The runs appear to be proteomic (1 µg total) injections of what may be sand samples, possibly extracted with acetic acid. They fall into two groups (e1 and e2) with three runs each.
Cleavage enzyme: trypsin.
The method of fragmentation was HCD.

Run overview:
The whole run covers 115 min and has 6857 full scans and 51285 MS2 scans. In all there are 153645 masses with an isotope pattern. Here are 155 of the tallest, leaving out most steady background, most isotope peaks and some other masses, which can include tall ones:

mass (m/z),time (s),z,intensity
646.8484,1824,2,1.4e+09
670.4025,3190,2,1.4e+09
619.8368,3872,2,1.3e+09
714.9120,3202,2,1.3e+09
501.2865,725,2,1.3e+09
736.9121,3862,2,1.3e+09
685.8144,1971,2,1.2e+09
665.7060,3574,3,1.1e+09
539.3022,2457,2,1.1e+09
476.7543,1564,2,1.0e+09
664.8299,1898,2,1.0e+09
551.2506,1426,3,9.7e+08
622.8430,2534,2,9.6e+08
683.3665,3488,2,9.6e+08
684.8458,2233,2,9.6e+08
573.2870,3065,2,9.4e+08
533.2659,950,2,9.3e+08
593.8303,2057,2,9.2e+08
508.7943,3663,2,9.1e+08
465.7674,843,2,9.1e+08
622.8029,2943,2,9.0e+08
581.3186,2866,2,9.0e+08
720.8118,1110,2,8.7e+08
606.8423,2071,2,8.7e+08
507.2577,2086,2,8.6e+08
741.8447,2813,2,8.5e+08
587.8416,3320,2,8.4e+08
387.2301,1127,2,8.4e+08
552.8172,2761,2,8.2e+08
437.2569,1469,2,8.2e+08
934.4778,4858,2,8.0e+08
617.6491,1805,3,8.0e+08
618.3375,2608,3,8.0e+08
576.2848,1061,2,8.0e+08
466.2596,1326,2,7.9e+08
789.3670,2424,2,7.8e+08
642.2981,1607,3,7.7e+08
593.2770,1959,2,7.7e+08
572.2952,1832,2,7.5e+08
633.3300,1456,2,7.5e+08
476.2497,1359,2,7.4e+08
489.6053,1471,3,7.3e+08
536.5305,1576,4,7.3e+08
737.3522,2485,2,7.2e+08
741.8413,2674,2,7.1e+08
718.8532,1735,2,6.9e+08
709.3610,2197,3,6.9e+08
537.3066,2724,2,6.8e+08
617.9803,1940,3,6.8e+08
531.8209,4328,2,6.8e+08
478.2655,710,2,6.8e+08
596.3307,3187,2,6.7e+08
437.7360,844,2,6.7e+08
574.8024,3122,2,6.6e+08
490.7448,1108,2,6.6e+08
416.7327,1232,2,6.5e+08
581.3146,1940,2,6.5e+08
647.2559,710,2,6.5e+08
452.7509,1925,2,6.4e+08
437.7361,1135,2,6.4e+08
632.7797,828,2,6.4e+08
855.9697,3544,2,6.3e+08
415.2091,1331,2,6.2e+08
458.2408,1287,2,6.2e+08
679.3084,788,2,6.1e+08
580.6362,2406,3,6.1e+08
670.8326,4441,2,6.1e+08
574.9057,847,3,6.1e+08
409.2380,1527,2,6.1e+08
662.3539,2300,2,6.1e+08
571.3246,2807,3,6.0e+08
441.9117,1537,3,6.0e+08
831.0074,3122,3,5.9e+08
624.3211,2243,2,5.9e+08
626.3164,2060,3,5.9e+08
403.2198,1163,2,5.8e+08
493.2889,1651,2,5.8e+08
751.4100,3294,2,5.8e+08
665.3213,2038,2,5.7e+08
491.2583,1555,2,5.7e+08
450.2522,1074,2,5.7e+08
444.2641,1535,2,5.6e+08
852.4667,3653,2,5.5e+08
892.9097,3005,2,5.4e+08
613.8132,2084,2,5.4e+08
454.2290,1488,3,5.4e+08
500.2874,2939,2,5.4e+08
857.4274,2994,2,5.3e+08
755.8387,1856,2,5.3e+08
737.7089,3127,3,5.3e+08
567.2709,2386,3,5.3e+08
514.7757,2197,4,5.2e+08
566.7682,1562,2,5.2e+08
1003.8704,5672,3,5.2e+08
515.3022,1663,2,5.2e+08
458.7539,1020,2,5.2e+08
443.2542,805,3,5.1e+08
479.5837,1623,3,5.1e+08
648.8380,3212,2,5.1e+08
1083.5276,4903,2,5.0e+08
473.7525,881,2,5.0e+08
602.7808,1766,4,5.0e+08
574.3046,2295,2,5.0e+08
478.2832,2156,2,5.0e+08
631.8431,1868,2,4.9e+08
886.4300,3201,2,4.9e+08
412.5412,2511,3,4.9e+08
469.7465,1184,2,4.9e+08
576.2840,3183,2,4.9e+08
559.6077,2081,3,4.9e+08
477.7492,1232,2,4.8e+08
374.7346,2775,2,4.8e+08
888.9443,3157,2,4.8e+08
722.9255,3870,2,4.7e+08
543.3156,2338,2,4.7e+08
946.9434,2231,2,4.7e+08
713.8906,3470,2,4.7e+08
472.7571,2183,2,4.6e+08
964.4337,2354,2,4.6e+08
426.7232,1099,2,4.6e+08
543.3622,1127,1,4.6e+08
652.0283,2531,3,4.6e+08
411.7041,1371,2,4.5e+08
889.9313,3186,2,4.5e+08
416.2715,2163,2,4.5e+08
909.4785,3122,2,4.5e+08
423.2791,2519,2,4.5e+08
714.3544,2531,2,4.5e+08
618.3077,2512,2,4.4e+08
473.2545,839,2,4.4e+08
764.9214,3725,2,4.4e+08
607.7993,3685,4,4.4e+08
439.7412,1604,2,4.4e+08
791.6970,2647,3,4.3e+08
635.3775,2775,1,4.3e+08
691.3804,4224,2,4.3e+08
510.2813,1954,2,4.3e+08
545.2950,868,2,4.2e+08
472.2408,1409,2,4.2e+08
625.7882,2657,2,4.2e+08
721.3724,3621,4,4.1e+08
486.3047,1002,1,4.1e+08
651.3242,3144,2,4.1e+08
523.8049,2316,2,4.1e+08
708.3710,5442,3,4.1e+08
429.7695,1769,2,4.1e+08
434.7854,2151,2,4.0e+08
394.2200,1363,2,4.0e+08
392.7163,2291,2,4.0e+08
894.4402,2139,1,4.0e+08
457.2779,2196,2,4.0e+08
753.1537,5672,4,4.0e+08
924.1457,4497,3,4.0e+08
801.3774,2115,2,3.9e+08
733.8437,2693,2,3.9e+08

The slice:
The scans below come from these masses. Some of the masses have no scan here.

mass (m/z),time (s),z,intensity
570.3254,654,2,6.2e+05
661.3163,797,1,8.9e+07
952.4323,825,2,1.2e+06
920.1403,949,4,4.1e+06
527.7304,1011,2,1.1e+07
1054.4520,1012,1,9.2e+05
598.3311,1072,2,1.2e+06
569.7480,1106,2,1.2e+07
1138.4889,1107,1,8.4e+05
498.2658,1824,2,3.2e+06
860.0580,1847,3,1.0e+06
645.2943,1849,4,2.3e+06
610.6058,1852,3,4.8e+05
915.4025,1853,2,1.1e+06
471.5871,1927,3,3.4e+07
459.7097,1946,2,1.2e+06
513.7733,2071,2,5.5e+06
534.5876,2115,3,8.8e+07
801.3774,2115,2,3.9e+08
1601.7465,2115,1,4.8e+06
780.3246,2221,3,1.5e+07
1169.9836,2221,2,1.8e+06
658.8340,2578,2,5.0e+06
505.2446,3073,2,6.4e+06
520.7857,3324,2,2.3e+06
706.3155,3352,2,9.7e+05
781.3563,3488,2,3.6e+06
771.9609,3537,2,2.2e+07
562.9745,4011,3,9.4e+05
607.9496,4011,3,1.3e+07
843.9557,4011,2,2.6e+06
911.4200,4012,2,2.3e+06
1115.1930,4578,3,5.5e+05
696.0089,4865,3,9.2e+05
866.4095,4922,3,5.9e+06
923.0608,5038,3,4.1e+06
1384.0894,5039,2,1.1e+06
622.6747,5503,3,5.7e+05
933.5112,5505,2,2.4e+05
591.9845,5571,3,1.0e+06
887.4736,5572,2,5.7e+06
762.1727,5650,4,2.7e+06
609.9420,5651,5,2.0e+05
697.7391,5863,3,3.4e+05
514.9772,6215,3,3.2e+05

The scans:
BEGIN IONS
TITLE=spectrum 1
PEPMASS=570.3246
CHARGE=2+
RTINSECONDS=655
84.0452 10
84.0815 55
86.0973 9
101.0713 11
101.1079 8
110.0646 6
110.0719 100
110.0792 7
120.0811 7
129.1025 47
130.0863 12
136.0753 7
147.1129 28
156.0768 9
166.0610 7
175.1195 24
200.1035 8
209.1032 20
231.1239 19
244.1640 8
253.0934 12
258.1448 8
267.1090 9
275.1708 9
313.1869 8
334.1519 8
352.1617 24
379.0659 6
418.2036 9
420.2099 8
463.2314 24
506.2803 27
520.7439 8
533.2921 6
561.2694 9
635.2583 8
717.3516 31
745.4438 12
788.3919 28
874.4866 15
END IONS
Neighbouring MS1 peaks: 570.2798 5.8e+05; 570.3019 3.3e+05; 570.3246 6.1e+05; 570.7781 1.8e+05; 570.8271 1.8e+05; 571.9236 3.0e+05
Putative peptide: KHEIVLTGDK
Probability correct: 99%
Competing matches: none close
Identified fragments: 110.0719 immonium H, 84.0815 immonium K-17, 129.1025 y1-18, 147.1129 y1, 506.2803 y9^2, 874.4866 y8, 130.0863 y1-17, 745.4438 y7, 84.0452 immonium E-18, 86.0973 immonium L/I, 258.1448 y5-18^2, 420.2099 y4, 101.1079 a1, 533.2921 y5

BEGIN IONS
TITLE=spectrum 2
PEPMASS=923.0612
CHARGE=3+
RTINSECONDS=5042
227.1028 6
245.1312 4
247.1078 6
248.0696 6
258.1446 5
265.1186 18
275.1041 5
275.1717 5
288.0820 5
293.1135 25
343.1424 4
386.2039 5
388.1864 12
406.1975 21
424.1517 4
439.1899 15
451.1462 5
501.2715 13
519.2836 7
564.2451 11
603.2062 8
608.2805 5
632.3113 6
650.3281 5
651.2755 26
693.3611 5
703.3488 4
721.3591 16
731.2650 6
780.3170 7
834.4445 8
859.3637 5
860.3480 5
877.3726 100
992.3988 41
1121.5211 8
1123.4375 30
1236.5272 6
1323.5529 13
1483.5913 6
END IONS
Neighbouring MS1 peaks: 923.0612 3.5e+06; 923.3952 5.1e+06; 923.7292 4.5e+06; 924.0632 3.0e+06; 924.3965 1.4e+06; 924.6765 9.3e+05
Putative peptide: EYLLMAIDDGYC[+57.0215]SLMDPESC[+57.0215]EQK
Probability correct: 99%
Competing matches: none close
Identified fragments: 877.3726 y7, 992.3988 y8, 1123.4375 y9, 651.2755 y5, 293.1135 b2, 406.1975 b3, 265.1186 a2, 721.3591 b6, 439.1899 y7^2, 501.2715 b4-18, 1323.5529 y11, 388.1864 b3-18, 564.2451 y4, 603.2062 internal-PESC[+57.0215]E, 1121.5211 b10, 834.4445 b7, 780.3170 y6, 519.2836 b4, 731.2650 internal-PESC[+57.0215]EQ, 1236.5272 y10, 632.3113 b5-18, 1483.5913 y12, 227.1028 internal-PE, 248.0696 internal-C[+57.0215]S, 288.0820 internal-DDG, 258.1446 y2-17, 693.3611 a6, 859.3637 y7-18, 386.2039 y3-18, 451.1462 internal-DDGY, 650.3281 b5, 275.1717 y2, 275.1041 b2-18, 860.3480 y7-17, 703.3488 b6-18, 245.1312 internal-LM

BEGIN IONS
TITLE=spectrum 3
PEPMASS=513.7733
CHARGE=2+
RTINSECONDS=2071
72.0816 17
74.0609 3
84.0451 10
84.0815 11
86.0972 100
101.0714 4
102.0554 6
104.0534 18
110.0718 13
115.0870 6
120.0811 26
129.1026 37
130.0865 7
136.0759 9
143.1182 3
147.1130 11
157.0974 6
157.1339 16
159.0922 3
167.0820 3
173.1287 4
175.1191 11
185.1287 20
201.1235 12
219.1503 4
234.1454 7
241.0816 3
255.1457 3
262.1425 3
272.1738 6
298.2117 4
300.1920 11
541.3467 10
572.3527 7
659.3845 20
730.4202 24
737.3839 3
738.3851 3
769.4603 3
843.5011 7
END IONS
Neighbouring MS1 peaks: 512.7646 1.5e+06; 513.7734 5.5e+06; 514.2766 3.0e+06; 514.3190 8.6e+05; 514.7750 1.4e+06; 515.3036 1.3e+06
Putative peptide: unknown

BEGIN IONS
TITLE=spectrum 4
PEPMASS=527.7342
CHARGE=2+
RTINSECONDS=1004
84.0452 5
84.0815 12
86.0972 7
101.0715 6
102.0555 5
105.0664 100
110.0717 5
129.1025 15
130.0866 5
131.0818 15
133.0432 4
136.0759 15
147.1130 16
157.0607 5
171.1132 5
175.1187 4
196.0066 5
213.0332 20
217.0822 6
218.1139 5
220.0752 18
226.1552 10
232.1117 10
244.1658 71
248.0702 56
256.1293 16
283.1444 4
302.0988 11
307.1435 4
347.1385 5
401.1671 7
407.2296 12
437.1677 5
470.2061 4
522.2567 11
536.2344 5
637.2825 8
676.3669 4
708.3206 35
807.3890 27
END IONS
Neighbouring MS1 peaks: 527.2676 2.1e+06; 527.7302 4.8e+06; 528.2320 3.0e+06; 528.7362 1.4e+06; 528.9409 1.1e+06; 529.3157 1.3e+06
Putative peptide: SC[+57.0215]VADDYPK
Probability correct: 90%
Competing matches: none close
Identified fragments: 244.1658 y2, 248.0702 b2, 708.3206 y6, 807.3890 y7, 220.0752 a2, 147.1130 y1, 129.1025 y1-18, 136.0759 immonium Y, 84.0815 immonium K-17, 407.2296 y3, 522.2567 y4, 302.0988 internal-ADD, 226.1552 y2-18, 637.2825 y5, 401.1671 internal-VADD, 130.0866 y1-17, 171.1132 internal-VA, 347.1385 b3, 133.0432 immonium C(cam)

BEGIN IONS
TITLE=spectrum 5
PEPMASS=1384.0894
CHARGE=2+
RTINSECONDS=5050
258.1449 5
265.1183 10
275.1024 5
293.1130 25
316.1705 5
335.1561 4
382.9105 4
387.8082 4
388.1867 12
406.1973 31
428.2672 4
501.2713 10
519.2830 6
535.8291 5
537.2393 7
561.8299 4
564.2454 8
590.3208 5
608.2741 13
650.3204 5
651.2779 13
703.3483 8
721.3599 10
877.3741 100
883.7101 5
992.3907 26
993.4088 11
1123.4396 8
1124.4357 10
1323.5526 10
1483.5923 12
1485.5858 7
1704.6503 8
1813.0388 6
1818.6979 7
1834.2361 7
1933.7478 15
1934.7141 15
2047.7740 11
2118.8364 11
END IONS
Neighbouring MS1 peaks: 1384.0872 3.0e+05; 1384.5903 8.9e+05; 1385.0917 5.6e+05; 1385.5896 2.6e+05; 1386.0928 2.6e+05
Same neutral mass as scan 2, at another charge and at about the same time. The peaks in common include scan 2's b6, y4, y5, y7, y8, y9, y11 and y12.
Putative peptide: EYLLMAIDDGYC[+57.0215]SLMDPESC[+57.0215]EQK
Probability correct: 99%
Competing matches: none close
Identified fragments: 877.3741 y7, 406.1973 b3, 992.3907 y8, 293.1130 b2, 651.2779 y5, 388.1867 b3-18, 1483.5923 y12, 501.2713 b4-18, 265.1183 a2, 721.3599 b6, 1124.4357 y9 M+1, 1323.5526 y11, 703.3483 b6-18, 564.2454 y4, 1123.4396 y9, 1818.6979 y15, 519.2830 b4, 258.1449 y2-17, 650.3204 b5, 275.1024 b2-18, 316.1705 internal-LMA

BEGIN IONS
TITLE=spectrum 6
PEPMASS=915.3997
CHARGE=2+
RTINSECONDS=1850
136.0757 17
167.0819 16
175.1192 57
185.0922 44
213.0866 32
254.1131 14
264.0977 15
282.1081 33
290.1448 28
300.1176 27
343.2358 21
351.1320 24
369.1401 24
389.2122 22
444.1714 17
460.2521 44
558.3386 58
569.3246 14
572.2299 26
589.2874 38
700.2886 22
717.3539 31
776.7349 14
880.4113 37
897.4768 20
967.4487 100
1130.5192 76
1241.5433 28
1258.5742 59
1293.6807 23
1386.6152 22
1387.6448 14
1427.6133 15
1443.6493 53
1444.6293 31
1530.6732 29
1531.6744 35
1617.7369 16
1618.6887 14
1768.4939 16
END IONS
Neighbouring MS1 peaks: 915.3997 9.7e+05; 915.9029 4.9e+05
Putative peptide: DPSSGQQYSYQEAVDR
Probability correct: 99%
Competing matches: none close
Identified fragments: 967.4487 y8, 1130.5192 y9, 1258.5742 y10, 175.1192 y1, 1443.6493 y12, 460.2521 y4, 185.0922 a2, 589.2874 y5, 880.4113 y7, 1531.6744 y13 M+1, 282.1081 b3-18, 213.0866 b2, 717.3539 y6, 1530.6732 y13, 290.1448 y2, 1241.5433 y10-17, 300.1176 b3, 572.2299 b6, 369.1401 b4-18, 389.2122 y3, 700.2886 b7, 1386.6152 y11, 444.1714 b5, 136.0757 immonium Y, 1617.7369 y14

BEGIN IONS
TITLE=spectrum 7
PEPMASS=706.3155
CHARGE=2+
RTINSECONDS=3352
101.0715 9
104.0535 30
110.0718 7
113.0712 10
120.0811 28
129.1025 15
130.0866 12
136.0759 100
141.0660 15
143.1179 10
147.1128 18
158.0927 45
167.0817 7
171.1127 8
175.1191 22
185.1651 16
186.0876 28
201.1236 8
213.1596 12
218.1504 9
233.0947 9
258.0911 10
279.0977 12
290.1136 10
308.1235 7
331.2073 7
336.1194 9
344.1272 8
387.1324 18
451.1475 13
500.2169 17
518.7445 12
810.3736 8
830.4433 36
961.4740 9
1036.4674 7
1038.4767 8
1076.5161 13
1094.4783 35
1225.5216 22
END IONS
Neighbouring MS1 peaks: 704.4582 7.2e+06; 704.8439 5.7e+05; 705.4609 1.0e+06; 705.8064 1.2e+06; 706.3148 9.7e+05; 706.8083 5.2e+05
Putative peptide: N[+0.9840]GYDMPC[+57.0215]ELLAK
Probability correct: 85%
Competing matches: none close
Identified fragments: 136.0759 immonium Y, 830.4433 y7, 104.0535 immonium M, 387.1324 internal-PC[+57.0215]E, 147.1128 y1, 500.2169 internal-PC[+57.0215]EL, 129.1025 y1-18, 451.1475 b4, 1076.5161 y9, 130.0866 y1-17, 218.1504 y2, 336.1194 b3, 961.4740 y8, 201.1236 y2-17, 344.1272 internal-DMP, 308.1235 a3

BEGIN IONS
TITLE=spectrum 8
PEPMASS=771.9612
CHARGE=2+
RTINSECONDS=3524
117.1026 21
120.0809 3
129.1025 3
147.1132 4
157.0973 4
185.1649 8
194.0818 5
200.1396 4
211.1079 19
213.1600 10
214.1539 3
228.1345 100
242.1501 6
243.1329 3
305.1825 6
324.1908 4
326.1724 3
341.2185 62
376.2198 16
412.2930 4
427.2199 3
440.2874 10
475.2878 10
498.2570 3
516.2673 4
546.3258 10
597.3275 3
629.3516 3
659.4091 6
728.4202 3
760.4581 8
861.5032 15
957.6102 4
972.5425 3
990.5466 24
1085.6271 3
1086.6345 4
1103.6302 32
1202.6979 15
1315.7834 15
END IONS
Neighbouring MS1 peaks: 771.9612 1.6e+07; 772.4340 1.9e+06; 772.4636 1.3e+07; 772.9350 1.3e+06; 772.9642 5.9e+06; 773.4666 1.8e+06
Putative peptide: VQLVIETTLAVAGTK
Probability correct: 99%
Competing matches: none close
Identified fragments: 228.1345 b2, 341.2185 b3, 1103.6302 y11, 990.5466 y10, 211.1079 b2-17, 376.2198 y4, 861.5032 y9, 1315.7834 y13, 1202.6979 y12, 475.2878 y5, 440.2874 b4, 213.1600 internal-LV, 546.3258 y6, 185.1649 internal-LV-28, 760.4581 y8, 305.1825 y3, 242.1501 internal-QL, 659.4091 y7, 1086.6345 y11-18 M+1, 147.1132 y1, 412.2930 a4, 324.1908 b3-17, 200.1396 a2, 243.1329 internal-IE, 214.1539 internal-QL-28, 129.1025 y1-18, 1085.6271 y11-18, 972.5425 y10-18

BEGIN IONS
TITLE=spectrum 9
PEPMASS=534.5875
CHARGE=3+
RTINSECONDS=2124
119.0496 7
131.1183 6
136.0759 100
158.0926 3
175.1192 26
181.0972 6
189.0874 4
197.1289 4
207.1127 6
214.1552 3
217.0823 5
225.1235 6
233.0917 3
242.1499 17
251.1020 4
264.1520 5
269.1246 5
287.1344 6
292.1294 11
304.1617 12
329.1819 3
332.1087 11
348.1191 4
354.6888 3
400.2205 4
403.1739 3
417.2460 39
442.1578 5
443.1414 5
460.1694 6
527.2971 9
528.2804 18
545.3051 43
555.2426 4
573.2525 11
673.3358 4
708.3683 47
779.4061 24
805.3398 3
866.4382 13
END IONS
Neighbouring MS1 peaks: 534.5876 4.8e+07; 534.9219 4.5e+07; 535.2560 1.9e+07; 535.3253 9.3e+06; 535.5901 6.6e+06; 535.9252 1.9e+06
Putative peptide: IQSEDYSAYQIER
Probability correct: 99%
Competing matches: none close
Identified fragments: 136.0759 immonium Y, 708.3683 y5, 545.3051 y4, 417.2460 y3, 175.1192 y1, 779.4061 y6, 528.2804 y4-17, 242.1499 b2, 866.4382 y7, 304.1617 y2, 573.2525 b5, 292.1294 internal-YQ, 332.1087 internal-SED, 527.2971 y4-18, 287.1344 y2-17, 460.1694 internal-QSED, 225.1235 b2-17, 264.1520 y4-18^2, 217.0823 internal-SE, 189.0874 internal-SE-28, 400.2205 y3-17, 251.1020 internal-YS, 555.2426 b5-18, 214.1552 a2, 329.1819 b3, 805.3398 b7-18, 158.0926 y1-17, 233.0917 internal-YS-18, 354.6888 y5^2

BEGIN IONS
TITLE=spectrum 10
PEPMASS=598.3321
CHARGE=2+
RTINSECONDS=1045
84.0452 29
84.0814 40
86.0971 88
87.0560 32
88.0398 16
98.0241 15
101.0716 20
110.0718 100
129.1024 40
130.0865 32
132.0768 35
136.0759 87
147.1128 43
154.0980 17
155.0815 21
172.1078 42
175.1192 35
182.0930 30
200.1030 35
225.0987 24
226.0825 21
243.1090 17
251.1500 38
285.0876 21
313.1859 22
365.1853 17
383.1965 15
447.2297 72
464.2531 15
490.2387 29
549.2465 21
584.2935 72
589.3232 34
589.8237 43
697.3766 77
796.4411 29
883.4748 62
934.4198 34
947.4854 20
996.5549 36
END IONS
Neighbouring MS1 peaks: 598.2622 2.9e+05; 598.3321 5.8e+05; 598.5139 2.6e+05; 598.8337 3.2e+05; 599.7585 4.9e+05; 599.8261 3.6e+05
Putative peptide: QALSVLHGSQR
Probability correct: 99%
Competing matches: none close
Identified fragments: 110.0718 immonium H, 86.0971 immonium L/I, 697.3766 y6, 584.2935 y5, 447.2297 y4, 883.4748 y8, 589.8237 precursor-17^2, 172.1078 a2, 251.1500 internal-LH, 996.5549 y9, 175.1192 y1, 200.1030 b2, 589.3232 precursor-18^2, 182.0930 b2-18, 796.4411 y7, 84.0452 immonium Q-17, 313.1859 b3, 101.0716 a1, 383.1965 b4-17

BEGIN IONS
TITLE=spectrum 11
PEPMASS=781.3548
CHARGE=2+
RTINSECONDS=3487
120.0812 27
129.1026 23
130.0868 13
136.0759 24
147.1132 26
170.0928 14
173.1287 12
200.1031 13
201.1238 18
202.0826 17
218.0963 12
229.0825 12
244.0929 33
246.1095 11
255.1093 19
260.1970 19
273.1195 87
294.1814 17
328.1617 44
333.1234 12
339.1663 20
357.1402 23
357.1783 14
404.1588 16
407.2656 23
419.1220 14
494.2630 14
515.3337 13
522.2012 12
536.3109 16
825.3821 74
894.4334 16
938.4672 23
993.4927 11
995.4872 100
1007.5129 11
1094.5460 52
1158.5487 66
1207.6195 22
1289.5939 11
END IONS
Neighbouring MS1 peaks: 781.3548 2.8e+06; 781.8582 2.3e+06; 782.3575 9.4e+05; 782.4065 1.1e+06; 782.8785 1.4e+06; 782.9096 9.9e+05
Putative peptide: ASNMYGIGCEEFLK
Probability correct: 99%
Competing matches: none close
Identified fragments: 995.4872 y9, 273.1195 b3, 825.3821 y7, 1158.5487 y10, 120.0812 immonium F, 147.1132 y1, 136.0759 immonium Y, 129.1026 y1-18, 407.2656 y3, 938.4672 y8, 255.1093 b3-18, 260.1970 y2, 202.0826 internal-SN, 404.1588 b4, 536.3109 y4, 419.1220 internal-GCEE, 130.0868 y1-17, 333.1234 internal-SNM, 1289.5939 y11

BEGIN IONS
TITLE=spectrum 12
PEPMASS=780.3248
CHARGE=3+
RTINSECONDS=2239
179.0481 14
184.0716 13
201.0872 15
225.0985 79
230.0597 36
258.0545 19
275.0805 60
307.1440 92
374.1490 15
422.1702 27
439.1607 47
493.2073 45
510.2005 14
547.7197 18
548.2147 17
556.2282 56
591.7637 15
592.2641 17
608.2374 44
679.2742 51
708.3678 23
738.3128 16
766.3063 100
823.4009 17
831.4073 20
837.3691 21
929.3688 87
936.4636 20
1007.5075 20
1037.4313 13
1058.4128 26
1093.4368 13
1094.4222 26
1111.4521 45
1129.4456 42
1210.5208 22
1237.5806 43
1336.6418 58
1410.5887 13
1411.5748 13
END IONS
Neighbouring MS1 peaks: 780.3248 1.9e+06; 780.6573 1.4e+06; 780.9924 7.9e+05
Putative peptide: C[+57.0215]NVDLGHGEEVAEYSADADC[+57.0215]K
Probability correct: 99%
Competing matches: none close
Identified fragments: 766.3063 y7, 307.1440 y2, 929.3688 y8, 275.0805 b2, 556.2282 b10^2, 679.2742 y6, 1111.4521 b10, 493.2073 y4, 608.2374 y5, 1129.4456 y10, 422.1702 y3, 1058.4128 y9, 1094.4222 b10-17, 1210.5208 b11, 258.0545 b2-17, 547.7197 b10-17^2, 374.1490 b3, 201.0872 internal-AE, 1410.5887 b13, 1093.4368 b10-18

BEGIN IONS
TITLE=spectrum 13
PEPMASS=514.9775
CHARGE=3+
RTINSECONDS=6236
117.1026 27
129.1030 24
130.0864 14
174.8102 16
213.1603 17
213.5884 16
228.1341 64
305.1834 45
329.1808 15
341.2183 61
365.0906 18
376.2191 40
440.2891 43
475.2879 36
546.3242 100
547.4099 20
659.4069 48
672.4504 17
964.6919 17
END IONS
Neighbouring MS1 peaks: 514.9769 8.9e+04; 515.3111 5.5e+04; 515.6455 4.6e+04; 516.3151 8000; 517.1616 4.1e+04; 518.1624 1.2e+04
The same neutral mass as scan 8, in a different charge state, but 45 min later. The peaks in common include scan 8's b2, b3, b4, y3, y4, y5, y6 and y7.
Putative peptide: VQLVIETTLAVAGTK
Probability correct: 99%
Competing matches: none close
Identified fragments: 546.3242 y6, 228.1341 b2, 341.2183 b3, 659.4069 y7, 305.1834 y3, 440.2891 b4, 376.2191 y4, 475.2879 y5, 129.1030 y1-18, 213.1603 internal-LV, 329.1808 internal-VAGT, 130.0864 y1-17

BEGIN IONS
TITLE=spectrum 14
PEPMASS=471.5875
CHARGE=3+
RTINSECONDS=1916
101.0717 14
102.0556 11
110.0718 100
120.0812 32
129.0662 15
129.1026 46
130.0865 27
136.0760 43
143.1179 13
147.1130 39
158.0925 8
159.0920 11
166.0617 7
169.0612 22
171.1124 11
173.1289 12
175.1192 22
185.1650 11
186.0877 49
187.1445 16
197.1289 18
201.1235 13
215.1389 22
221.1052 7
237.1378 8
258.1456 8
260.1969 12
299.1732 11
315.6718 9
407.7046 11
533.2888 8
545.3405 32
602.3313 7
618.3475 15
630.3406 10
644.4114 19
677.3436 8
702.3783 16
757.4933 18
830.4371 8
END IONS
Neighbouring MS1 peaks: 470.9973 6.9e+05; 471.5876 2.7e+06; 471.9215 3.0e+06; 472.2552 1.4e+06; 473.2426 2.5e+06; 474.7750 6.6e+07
Putative peptide: no peptide assigned

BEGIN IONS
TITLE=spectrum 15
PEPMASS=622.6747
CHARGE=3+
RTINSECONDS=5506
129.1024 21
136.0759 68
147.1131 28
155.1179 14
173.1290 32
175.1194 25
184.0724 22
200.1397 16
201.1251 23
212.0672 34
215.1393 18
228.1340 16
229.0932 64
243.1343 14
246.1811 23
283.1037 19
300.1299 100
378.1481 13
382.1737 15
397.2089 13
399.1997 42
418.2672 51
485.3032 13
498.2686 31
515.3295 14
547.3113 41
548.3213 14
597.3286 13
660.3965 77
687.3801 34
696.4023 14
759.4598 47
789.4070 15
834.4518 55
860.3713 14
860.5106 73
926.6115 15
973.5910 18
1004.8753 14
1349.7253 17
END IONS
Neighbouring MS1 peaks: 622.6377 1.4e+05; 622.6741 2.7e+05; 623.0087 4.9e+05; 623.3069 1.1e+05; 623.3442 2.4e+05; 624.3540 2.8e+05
Putative peptide: NNAVVMYTLTVLETAVK
Probability correct: 99%
Competing matches: none close
Identified fragments: 300.1299 b3, 660.3965 y6, 860.5106 y8, 136.0759 immonium Y, 229.0932 b2, 418.2672 y4, 759.4598 y7, 399.1997 b4, 547.3113 y5, 212.0672 b2-17, 498.2686 b5, 147.1131 y1, 201.1251 y4-17^2, 246.1811 y2, 129.1024 y1-18, 283.1037 b3-17, 215.1393 internal-TL, 973.5910 y9, 382.1737 b4-17, 243.1343 internal-LE

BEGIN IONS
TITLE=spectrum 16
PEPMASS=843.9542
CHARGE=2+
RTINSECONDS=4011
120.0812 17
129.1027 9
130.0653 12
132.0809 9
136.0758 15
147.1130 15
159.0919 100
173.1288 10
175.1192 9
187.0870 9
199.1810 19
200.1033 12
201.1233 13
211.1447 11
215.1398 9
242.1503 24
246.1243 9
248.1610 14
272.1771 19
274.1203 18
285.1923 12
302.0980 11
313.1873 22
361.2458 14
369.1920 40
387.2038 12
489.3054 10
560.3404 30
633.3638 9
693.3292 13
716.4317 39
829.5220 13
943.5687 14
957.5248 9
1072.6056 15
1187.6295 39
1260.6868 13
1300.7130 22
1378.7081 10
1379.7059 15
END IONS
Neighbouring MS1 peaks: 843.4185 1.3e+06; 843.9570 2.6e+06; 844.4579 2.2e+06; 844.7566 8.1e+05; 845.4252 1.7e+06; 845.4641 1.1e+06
Putative peptide: ISWLDENLGVAQLTK
Probability correct: 90%
Competing matches: none close
Identified fragments: 159.0919 immonium W, 369.1920 b3-18, 1187.6295 y11, 716.4317 y7, 560.3404 y5, 242.1503 internal-QL, 313.1873 internal-AQL, 1300.7130 y12, 274.1203 internal-SW, 147.1130 y1, 1072.6056 y10, 248.1610 y2, 361.2458 y3, 829.5220 y8, 201.1233 b2, 387.2038 b3, 200.1033 internal-AQ, 489.3054 y4, 173.1288 a2, 246.1243 internal-SW-28, 129.1027 y1-18, 215.1398 internal-LT

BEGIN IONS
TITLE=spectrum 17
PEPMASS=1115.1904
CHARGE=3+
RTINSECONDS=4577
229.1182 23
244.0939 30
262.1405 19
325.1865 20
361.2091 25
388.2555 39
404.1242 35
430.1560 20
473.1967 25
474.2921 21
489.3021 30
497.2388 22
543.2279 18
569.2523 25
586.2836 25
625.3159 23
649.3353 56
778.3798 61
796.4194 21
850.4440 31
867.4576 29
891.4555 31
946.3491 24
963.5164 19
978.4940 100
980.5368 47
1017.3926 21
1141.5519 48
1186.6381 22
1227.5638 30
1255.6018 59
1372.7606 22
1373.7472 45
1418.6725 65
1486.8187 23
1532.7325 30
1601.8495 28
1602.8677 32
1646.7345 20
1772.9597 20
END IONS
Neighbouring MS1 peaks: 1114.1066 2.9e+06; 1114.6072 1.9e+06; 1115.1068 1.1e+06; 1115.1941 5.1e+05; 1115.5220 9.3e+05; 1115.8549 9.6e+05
Putative peptide: LTQENPLALDDQAC[+57.0215]QDLYNYSLEC[+57.0215]TGLAK
Probability correct: 90%
Competing matches: none close
Identified fragments: 978.4940 y9, 1418.6725 y12, 778.3798 y7, 1255.6018 y11, 649.3353 y6, 1141.5519 y10, 980.5368 b9, 388.2555 y4, 404.1242 internal-C[+57.0215]QD, 891.4555 y8, 244.0939 internal-EN, 489.3021 y5, 867.4576 b8, 586.2836 b5, 473.1967 internal-TQEN, 569.2523 b5-17, 625.3159 internal-PLALDD, 229.1182 internal-LD, 796.4194 b7, 325.1865 b3-18, 430.1560 internal-DDQA, 963.5164 b9-17

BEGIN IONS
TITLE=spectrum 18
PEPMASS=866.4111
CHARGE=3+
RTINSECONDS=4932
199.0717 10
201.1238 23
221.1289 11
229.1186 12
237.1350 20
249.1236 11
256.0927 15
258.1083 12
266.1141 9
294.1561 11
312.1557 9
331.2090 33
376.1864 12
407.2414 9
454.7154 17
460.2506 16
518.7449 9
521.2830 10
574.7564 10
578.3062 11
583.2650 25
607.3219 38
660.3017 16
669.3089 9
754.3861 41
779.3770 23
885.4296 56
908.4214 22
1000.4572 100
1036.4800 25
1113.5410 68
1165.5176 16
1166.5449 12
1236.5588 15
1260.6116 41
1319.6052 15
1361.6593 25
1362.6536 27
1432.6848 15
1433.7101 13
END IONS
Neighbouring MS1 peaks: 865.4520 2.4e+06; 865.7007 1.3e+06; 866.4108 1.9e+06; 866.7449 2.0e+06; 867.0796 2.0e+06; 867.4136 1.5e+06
Putative peptide: VHGLNGSNEQEATFLDMFFEGVR
Probability correct: 99%
Competing matches: none close
Identified fragments: 1000.4572 y8, 1113.5410 y9, 885.4296 y7, 754.3861 y6, 1260.6116 y10, 607.3219 y5, 331.2090 y3, 1362.6536 y11 M+1, 1036.4800 b10, 1361.6593 y11, 583.2650 b11^2, 201.1238 internal-LD-28, 779.3770 b8, 908.4214 b9, 237.1350 b2, 454.7154 b9^2, 660.3017 b13-18^2, 1165.5176 b11, 460.2506 y4, 1236.5588 b12, 1319.6052 b13-18, 1432.6848 y12, 258.1083 internal-EQ, 229.1186 internal-LD, 376.1864 internal-FLD, 221.1289 internal-TF-28, 249.1236 internal-TF, 294.1561 b3, 578.3062 b6, 521.2830 b5, 574.7564 b11-17^2, 518.7449 b10^2, 407.2414 b4, 669.3089 b13^2

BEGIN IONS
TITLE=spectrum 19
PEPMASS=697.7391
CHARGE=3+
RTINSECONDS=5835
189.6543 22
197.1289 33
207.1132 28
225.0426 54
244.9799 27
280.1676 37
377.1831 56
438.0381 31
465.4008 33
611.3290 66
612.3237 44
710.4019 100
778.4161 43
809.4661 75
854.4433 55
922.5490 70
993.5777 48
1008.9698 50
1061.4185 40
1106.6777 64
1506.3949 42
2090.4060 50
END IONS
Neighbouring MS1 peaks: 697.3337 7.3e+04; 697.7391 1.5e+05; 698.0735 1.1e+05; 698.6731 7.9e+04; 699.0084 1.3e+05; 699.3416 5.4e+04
Putative peptide: QPVSIPSYLLAIVVGHLER
Probability correct: 90%
Competing matches: none close
Identified fragments: 710.4019 y6, 809.4661 y7, 922.5490 y8, 611.3290 y5, 1106.6777 y10, 854.4433 b8-18, 993.5777 y9, 197.1289 internal-PV

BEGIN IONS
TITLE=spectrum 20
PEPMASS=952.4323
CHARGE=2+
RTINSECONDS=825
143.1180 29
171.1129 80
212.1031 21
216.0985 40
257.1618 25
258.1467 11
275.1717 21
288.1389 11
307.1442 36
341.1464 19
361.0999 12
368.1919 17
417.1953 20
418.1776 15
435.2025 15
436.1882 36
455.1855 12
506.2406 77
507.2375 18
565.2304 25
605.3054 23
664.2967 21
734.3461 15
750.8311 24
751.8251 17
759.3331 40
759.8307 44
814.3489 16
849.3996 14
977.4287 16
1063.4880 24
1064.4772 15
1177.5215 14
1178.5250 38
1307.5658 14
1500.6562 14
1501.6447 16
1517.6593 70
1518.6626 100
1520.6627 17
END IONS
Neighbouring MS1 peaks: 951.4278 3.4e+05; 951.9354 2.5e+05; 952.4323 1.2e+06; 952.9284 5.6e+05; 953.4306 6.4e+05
Putative peptide: VASQPNENSQN[+0.9840]EVAQC[+57.0215]K
Probability correct: 65%
Competing matches: VASQPNEN[+0.9840]SQNEVAQC[+57.0215]K, 15%; VASQPNENSQ[+0.9840]NEVAQC[+57.0215]K, 15%
Positional isomers that this scan does not fully resolve.
Identified fragments (best match): 1518.6626 y13, 171.1129 b2, 506.2406 y4, 759.8307 y13^2, 216.0985 internal-SQ, 1178.5250 y10, 307.1442 y2, 143.1180 a2, 750.8311 y13-18^2, 605.3054 y5, 212.1031 internal-PN, 417.1953 y3-18, 341.1464 internal-PNE, 368.1919 b4-18, 977.4287 y8, 1501.6447 y13-17, 1064.4772 y9, 734.3461 y6, 418.1776 y3-17, 435.2025 y3, 1307.5658 y11, 1500.6562 y13-18, 258.1467 b3

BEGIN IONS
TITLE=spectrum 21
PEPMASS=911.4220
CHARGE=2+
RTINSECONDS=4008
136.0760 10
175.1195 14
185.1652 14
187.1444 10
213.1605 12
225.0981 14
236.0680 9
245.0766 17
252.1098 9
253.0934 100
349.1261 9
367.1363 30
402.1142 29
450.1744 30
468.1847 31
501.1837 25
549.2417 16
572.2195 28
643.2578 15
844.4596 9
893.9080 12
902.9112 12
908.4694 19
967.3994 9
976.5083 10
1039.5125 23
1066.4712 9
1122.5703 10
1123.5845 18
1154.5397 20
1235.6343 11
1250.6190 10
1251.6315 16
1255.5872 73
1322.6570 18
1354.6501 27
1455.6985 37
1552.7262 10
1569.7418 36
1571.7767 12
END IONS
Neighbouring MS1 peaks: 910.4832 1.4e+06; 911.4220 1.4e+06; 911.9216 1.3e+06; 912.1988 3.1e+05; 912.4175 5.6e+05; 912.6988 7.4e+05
Putative peptide: DHNTVTDMSSMIALMR
Probability correct: 99%
Competing matches: none close
Identified fragments: 253.0934 b2, 1255.5872 y11, 1455.6985 y13, 1569.7418 y14, 468.1847 b4, 367.1363 b3, 450.1744 b4-18, 1354.6501 y12, 1039.5125 y9, 1154.5397 y10, 908.4694 y8, 549.2417 b5-18, 175.1195 y1, 225.0981 a2, 902.9112 precursor-17^2, 1552.7262 y14-17, 349.1261 b3-18, 252.1098 internal-HN

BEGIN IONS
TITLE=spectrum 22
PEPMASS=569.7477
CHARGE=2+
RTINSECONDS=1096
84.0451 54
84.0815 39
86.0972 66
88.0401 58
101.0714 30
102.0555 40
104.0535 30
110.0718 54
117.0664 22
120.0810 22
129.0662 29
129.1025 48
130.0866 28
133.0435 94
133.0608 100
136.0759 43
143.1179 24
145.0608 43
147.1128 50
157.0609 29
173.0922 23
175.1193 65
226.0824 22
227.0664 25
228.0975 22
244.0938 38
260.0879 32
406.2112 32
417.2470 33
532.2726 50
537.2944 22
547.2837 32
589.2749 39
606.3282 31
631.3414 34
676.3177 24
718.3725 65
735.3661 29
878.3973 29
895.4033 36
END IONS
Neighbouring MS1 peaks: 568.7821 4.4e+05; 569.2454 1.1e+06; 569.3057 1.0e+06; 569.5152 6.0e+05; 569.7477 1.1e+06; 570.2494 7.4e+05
Putative peptide: SGDC[+57.0215]SVDLER with an M+1 precursor
Probability correct: 99%
Competing matches: none close
Identified fragments: 133.0435 immonium C(cam), 86.0972 immonium L/I, 175.1193 y1, 718.3725 y6, 88.0401 immonium D, 84.0451 immonium E-18, 532.2726 y4, 145.0608 b2, 102.0555 immonium E, 631.3414 y5, 417.2470 y3, 260.0879 b3, 878.3973 y7, 117.0664 a2
Probable second peptide in the scan: DQC[+57.0215]ESLC[+57.0215]VK, charge 2, m/z 569.75; its peaks: 147.1128 y1, 244.0938 b2, 406.2112 y3, 606.3282 y5, 735.3661 y6, 895.4033 y7

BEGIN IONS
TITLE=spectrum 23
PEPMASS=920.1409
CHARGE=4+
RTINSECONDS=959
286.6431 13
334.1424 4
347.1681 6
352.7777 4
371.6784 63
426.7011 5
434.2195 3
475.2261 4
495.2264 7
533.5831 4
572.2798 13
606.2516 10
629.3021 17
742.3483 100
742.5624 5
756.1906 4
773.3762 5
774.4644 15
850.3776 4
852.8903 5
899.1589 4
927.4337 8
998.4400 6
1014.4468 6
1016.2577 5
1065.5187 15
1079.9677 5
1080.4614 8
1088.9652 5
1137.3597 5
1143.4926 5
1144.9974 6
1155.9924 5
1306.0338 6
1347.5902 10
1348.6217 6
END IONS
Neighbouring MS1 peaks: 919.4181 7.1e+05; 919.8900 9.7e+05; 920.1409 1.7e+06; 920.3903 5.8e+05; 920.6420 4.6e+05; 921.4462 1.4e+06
Putative peptide: no peptide assigned

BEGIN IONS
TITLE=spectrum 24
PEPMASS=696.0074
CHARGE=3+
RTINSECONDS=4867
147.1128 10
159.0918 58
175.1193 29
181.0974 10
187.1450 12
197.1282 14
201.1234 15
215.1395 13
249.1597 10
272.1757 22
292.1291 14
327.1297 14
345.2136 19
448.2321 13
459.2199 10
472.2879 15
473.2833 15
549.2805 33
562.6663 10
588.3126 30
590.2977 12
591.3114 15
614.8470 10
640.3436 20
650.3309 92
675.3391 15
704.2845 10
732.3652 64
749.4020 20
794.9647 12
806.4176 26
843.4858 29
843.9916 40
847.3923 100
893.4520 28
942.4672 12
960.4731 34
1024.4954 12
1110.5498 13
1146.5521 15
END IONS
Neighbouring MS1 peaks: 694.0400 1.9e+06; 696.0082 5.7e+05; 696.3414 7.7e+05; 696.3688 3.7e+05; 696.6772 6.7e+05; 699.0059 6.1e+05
Putative peptide: GMYQALYIWIDGSGENIR
Probability correct: 90%
Competing matches: none close
Identified fragments: 847.3923 y8, 732.3652 y7, 159.0918 immonium W, 960.4731 y9, 588.3126 y5, 175.1193 y1, 1146.5521 y10, 675.3391 y6, 942.4672 y9-18

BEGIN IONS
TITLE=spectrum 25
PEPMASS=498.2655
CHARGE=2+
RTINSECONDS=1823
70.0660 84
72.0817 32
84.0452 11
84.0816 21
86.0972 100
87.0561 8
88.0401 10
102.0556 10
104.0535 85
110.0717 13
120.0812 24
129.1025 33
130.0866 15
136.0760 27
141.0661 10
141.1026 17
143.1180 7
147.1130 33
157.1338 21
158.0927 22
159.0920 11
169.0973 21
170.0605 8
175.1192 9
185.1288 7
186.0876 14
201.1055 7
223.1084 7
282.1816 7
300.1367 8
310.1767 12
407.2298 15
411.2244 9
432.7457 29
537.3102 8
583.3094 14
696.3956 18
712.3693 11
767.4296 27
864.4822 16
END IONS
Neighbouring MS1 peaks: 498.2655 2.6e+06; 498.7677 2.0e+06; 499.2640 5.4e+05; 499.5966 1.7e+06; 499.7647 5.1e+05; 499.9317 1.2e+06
Putative peptide: MPALTATYK
Probability correct: 99%
Competing matches: none close
Identified fragments: 86.0972 immonium L/I, 104.0535 immonium M, 70.0660 immonium P, 129.1025 y1-18, 147.1130 y1, 432.7457 y8^2, 136.0760 immonium Y, 767.4296 y7, 157.1338 internal-AL-28, 84.0816 immonium K-17, 169.0973 internal-PA, 696.3956 y6, 141.1026 internal-PA-28, 864.4822 y8, 130.0866 y1-17, 583.3094 y5, 310.1767 y2, 411.2244 y3, 300.1367 b3, 282.1816 internal-PAL, 201.1055 a2, 185.1288 internal-AL

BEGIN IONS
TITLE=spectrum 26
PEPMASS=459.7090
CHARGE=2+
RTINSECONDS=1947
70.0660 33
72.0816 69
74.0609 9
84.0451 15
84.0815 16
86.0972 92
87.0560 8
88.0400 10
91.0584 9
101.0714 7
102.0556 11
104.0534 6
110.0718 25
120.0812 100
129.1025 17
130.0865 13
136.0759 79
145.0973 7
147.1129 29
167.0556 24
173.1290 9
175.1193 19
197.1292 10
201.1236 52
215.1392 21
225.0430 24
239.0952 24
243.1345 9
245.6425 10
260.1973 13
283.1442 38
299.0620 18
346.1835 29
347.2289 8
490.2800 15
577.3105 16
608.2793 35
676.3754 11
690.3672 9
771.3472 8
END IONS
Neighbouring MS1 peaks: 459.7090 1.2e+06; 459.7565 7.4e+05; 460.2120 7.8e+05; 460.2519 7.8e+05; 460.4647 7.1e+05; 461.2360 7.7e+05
Putative peptide: FYFDGNR
Probability correct: 95%
Competing matches: none close
Identified fragments: 120.0812 immonium F, 136.0759 immonium Y, 283.1442 a2, 608.2793 y5, 346.1835 y3, 175.1193 y1, 88.0400 immonium D, 771.3472 y6, 87.0560 immonium N

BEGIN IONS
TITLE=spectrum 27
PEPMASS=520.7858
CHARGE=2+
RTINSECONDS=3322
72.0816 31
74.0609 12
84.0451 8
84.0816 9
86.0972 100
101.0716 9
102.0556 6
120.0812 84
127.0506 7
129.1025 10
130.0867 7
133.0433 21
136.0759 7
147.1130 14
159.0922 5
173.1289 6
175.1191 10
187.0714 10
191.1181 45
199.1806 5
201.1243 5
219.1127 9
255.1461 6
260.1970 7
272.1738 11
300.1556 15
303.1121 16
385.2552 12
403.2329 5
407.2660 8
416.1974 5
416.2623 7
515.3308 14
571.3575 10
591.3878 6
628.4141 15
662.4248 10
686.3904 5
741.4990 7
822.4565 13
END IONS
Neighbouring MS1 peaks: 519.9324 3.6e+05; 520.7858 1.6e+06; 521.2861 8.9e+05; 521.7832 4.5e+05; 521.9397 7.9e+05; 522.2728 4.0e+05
Putative peptide: AFC[+57.0215]AALFLK
Probability correct: 99%
Competing matches: none close
Identified fragments: 86.0972 immonium L/I, 120.0812 immonium F, 191.1181 a2, 133.0433 immonium C(cam), 303.1121 internal-C[+57.0215]AA, 147.1130 y1, 822.4565 y7, 662.4248 y6, 129.1025 y1-18, 219.1127 b2, 84.0816 immonium K-17, 407.2660 y3, 130.0867 y1-17, 260.1970 y2, 591.3878 y5, 403.2329 internal-AALF, 416.1974 internal-C[+57.0215]AAL

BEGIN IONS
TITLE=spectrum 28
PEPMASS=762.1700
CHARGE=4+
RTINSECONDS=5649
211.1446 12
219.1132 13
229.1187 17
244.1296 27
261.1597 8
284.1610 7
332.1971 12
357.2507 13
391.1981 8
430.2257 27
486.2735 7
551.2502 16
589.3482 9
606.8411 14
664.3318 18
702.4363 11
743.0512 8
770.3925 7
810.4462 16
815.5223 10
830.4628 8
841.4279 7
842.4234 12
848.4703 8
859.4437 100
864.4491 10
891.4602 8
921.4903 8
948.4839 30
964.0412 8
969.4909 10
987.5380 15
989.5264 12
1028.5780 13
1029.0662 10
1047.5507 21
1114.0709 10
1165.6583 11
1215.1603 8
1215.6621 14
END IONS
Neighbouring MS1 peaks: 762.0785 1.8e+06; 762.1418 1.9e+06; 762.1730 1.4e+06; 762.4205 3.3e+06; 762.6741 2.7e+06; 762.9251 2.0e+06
Putative peptide: TAAFLLPIIQHILAGGPDMVKPPAFTNGR
Probability correct: 90%
Competing matches: none close
Identified fragments: 859.4437 y8, 430.2257 y8^2, 244.1296 b3, 810.4462 y23^3, 987.5380 y9, 1215.6621 y23^2 M+1, 219.1132 internal-AF, 332.1971 internal-AFL, 211.1446 internal-LP, 989.5264 y19^2, 842.4234 y8-17, 864.4491 y17^2, 589.3482 internal-PIIQH, 1215.1603 y23^2, 261.1597 internal-FL, 391.1981 b4, 486.2735 b5-18, 841.4279 y8-18

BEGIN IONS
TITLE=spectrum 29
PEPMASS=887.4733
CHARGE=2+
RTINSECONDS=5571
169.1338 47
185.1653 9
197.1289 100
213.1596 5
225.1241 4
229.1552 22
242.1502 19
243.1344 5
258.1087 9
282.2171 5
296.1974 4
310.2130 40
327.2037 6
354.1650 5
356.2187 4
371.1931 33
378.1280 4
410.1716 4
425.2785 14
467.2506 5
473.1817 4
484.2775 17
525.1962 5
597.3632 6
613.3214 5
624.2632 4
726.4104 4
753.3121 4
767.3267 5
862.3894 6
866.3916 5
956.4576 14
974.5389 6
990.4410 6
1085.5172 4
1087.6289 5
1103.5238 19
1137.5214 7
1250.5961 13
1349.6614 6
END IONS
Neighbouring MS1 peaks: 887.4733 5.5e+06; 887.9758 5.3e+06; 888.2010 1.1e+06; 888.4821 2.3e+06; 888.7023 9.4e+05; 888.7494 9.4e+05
Putative peptide: IQEILEDDFFVPVIP
Probability correct: 99%
Competing matches: none close
Identified fragments: 310.2130 y3-18, 371.1931 b3, 229.1552 y2, 1103.5238 b9, 242.1502 b2, 484.2775 b4, 425.2785 y4, 956.4576 b8, 1250.5961 b10, 597.3632 b5, 1349.6614 b11, 467.2506 b4-17, 525.1962 internal-DDFF, 354.1650 b3-17, 378.1280 internal-DDF, 296.1974 internal-VPV, 410.1716 internal-DFF, 225.1241 b2-17, 1085.5172 b9-18, 356.2187 internal-EIL, 726.4104 b6

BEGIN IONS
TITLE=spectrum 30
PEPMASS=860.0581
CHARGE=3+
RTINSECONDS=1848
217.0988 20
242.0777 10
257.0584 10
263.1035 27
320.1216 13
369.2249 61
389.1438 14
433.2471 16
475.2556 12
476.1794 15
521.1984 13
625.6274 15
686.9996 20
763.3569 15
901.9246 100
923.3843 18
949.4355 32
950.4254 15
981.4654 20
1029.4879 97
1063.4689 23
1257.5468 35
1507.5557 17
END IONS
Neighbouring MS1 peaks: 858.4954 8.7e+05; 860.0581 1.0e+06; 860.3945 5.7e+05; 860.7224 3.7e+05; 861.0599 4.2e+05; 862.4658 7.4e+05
Putative peptide: FDGSNPSAPTTFVGHNGPEC[+57.0215]HPPR
Probability correct: 90%
Competing matches: none close
Identified fragments: 901.9246 y16^2, 1029.4879 y19^2, 369.2249 y3, 1257.5468 y11, 949.4355 y8, 263.1035 b2, 1063.4689 y9, 389.1438 b4-18, 320.1216 b3, 521.1984 b5

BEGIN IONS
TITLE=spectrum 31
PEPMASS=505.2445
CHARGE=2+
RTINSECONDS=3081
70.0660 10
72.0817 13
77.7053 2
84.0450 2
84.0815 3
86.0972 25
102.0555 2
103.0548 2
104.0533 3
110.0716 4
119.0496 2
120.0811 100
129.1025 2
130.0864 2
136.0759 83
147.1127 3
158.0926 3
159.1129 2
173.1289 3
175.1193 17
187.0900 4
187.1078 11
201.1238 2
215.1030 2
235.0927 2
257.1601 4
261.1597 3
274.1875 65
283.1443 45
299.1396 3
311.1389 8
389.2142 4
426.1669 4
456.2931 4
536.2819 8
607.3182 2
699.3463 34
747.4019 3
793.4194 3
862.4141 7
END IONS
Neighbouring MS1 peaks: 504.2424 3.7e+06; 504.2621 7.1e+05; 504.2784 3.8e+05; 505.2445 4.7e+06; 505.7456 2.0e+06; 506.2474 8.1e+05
Putative peptide: FYYFDVR
Probability correct: 99%
Competing matches: none close
Identified fragments: 120.0811 immonium F, 136.0759 immonium Y, 274.1875 y2, 283.1443 a2, 699.3463 y5, 175.1193 y1, 72.0817 immonium V, 187.1078 internal-DV-28, 311.1389 b2, 536.2819 y4, 862.4141 y6, 426.1669 internal-YFD, 389.2142 y3, 257.1601 y2-17, 158.0926 y1-17, 215.1030 internal-DV

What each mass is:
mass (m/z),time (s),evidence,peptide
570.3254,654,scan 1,KHEIVLTGDK
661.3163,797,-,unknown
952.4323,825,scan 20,VASQPNENSQN[+0.9840]EVAQC[+57.0215]K (site uncertain)
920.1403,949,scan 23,unknown
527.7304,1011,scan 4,SC[+57.0215]VADDYPK
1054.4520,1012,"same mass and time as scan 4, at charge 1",SC[+57.0215]VADDYPK
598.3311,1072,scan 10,QALSVLHGSQR
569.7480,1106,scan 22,SGDC[+57.0215]SVDLER with an M+1 precursor
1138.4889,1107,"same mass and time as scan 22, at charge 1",SGDC[+57.0215]SVDLER with an M+1 precursor
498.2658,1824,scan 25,MPALTATYK
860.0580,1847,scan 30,FDGSNPSAPTTFVGHNGPEC[+57.0215]HPPR
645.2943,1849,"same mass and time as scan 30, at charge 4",FDGSNPSAPTTFVGHNGPEC[+57.0215]HPPR
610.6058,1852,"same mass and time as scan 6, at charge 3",DPSSGQQYSYQEAVDR
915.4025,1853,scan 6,DPSSGQQYSYQEAVDR
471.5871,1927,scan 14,unknown
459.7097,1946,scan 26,FYFDGNR
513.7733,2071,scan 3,unknown
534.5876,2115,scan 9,IQSEDYSAYQIER
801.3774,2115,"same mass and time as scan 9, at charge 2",IQSEDYSAYQIER
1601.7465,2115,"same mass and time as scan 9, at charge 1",IQSEDYSAYQIER
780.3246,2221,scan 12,C[+57.0215]NVDLGHGEEVAEYSADADC[+57.0215]K
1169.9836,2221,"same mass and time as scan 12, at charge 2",C[+57.0215]NVDLGHGEEVAEYSADADC[+57.0215]K
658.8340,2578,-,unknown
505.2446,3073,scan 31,FYYFDVR
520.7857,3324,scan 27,AFC[+57.0215]AALFLK
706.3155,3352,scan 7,N[+0.9840]GYDMPC[+57.0215]ELLAK
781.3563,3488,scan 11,ASNMYGIGCEEFLK
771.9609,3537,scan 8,VQLVIETTLAVAGTK
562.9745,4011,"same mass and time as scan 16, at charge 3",ISWLDENLGVAQLTK
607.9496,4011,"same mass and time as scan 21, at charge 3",DHNTVTDMSSMIALMR
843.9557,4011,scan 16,ISWLDENLGVAQLTK
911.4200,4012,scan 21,DHNTVTDMSSMIALMR
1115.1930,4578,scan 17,LTQENPLALDDQAC[+57.0215]QDLYNYSLEC[+57.0215]TGLAK
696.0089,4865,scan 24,GMYQALYIWIDGSGENIR
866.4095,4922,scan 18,VHGLNGSNEQEATFLDMFFEGVR
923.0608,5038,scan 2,EYLLMAIDDGYC[+57.0215]SLMDPESC[+57.0215]EQK
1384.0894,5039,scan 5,EYLLMAIDDGYC[+57.0215]SLMDPESC[+57.0215]EQK
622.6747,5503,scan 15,NNAVVMYTLTVLETAVK
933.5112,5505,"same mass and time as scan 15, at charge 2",NNAVVMYTLTVLETAVK
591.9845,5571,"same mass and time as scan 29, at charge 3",IQEILEDDFFVPVIP
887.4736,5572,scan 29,IQEILEDDFFVPVIP
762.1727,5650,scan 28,TAAFLLPIIQHILAGGPDMVKPPAFTNGR
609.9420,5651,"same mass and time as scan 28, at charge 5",TAAFLLPIIQHILAGGPDMVKPPAFTNGR
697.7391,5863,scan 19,QPVSIPSYLLAIVVGHLER
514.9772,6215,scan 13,VQLVIETTLAVAGTK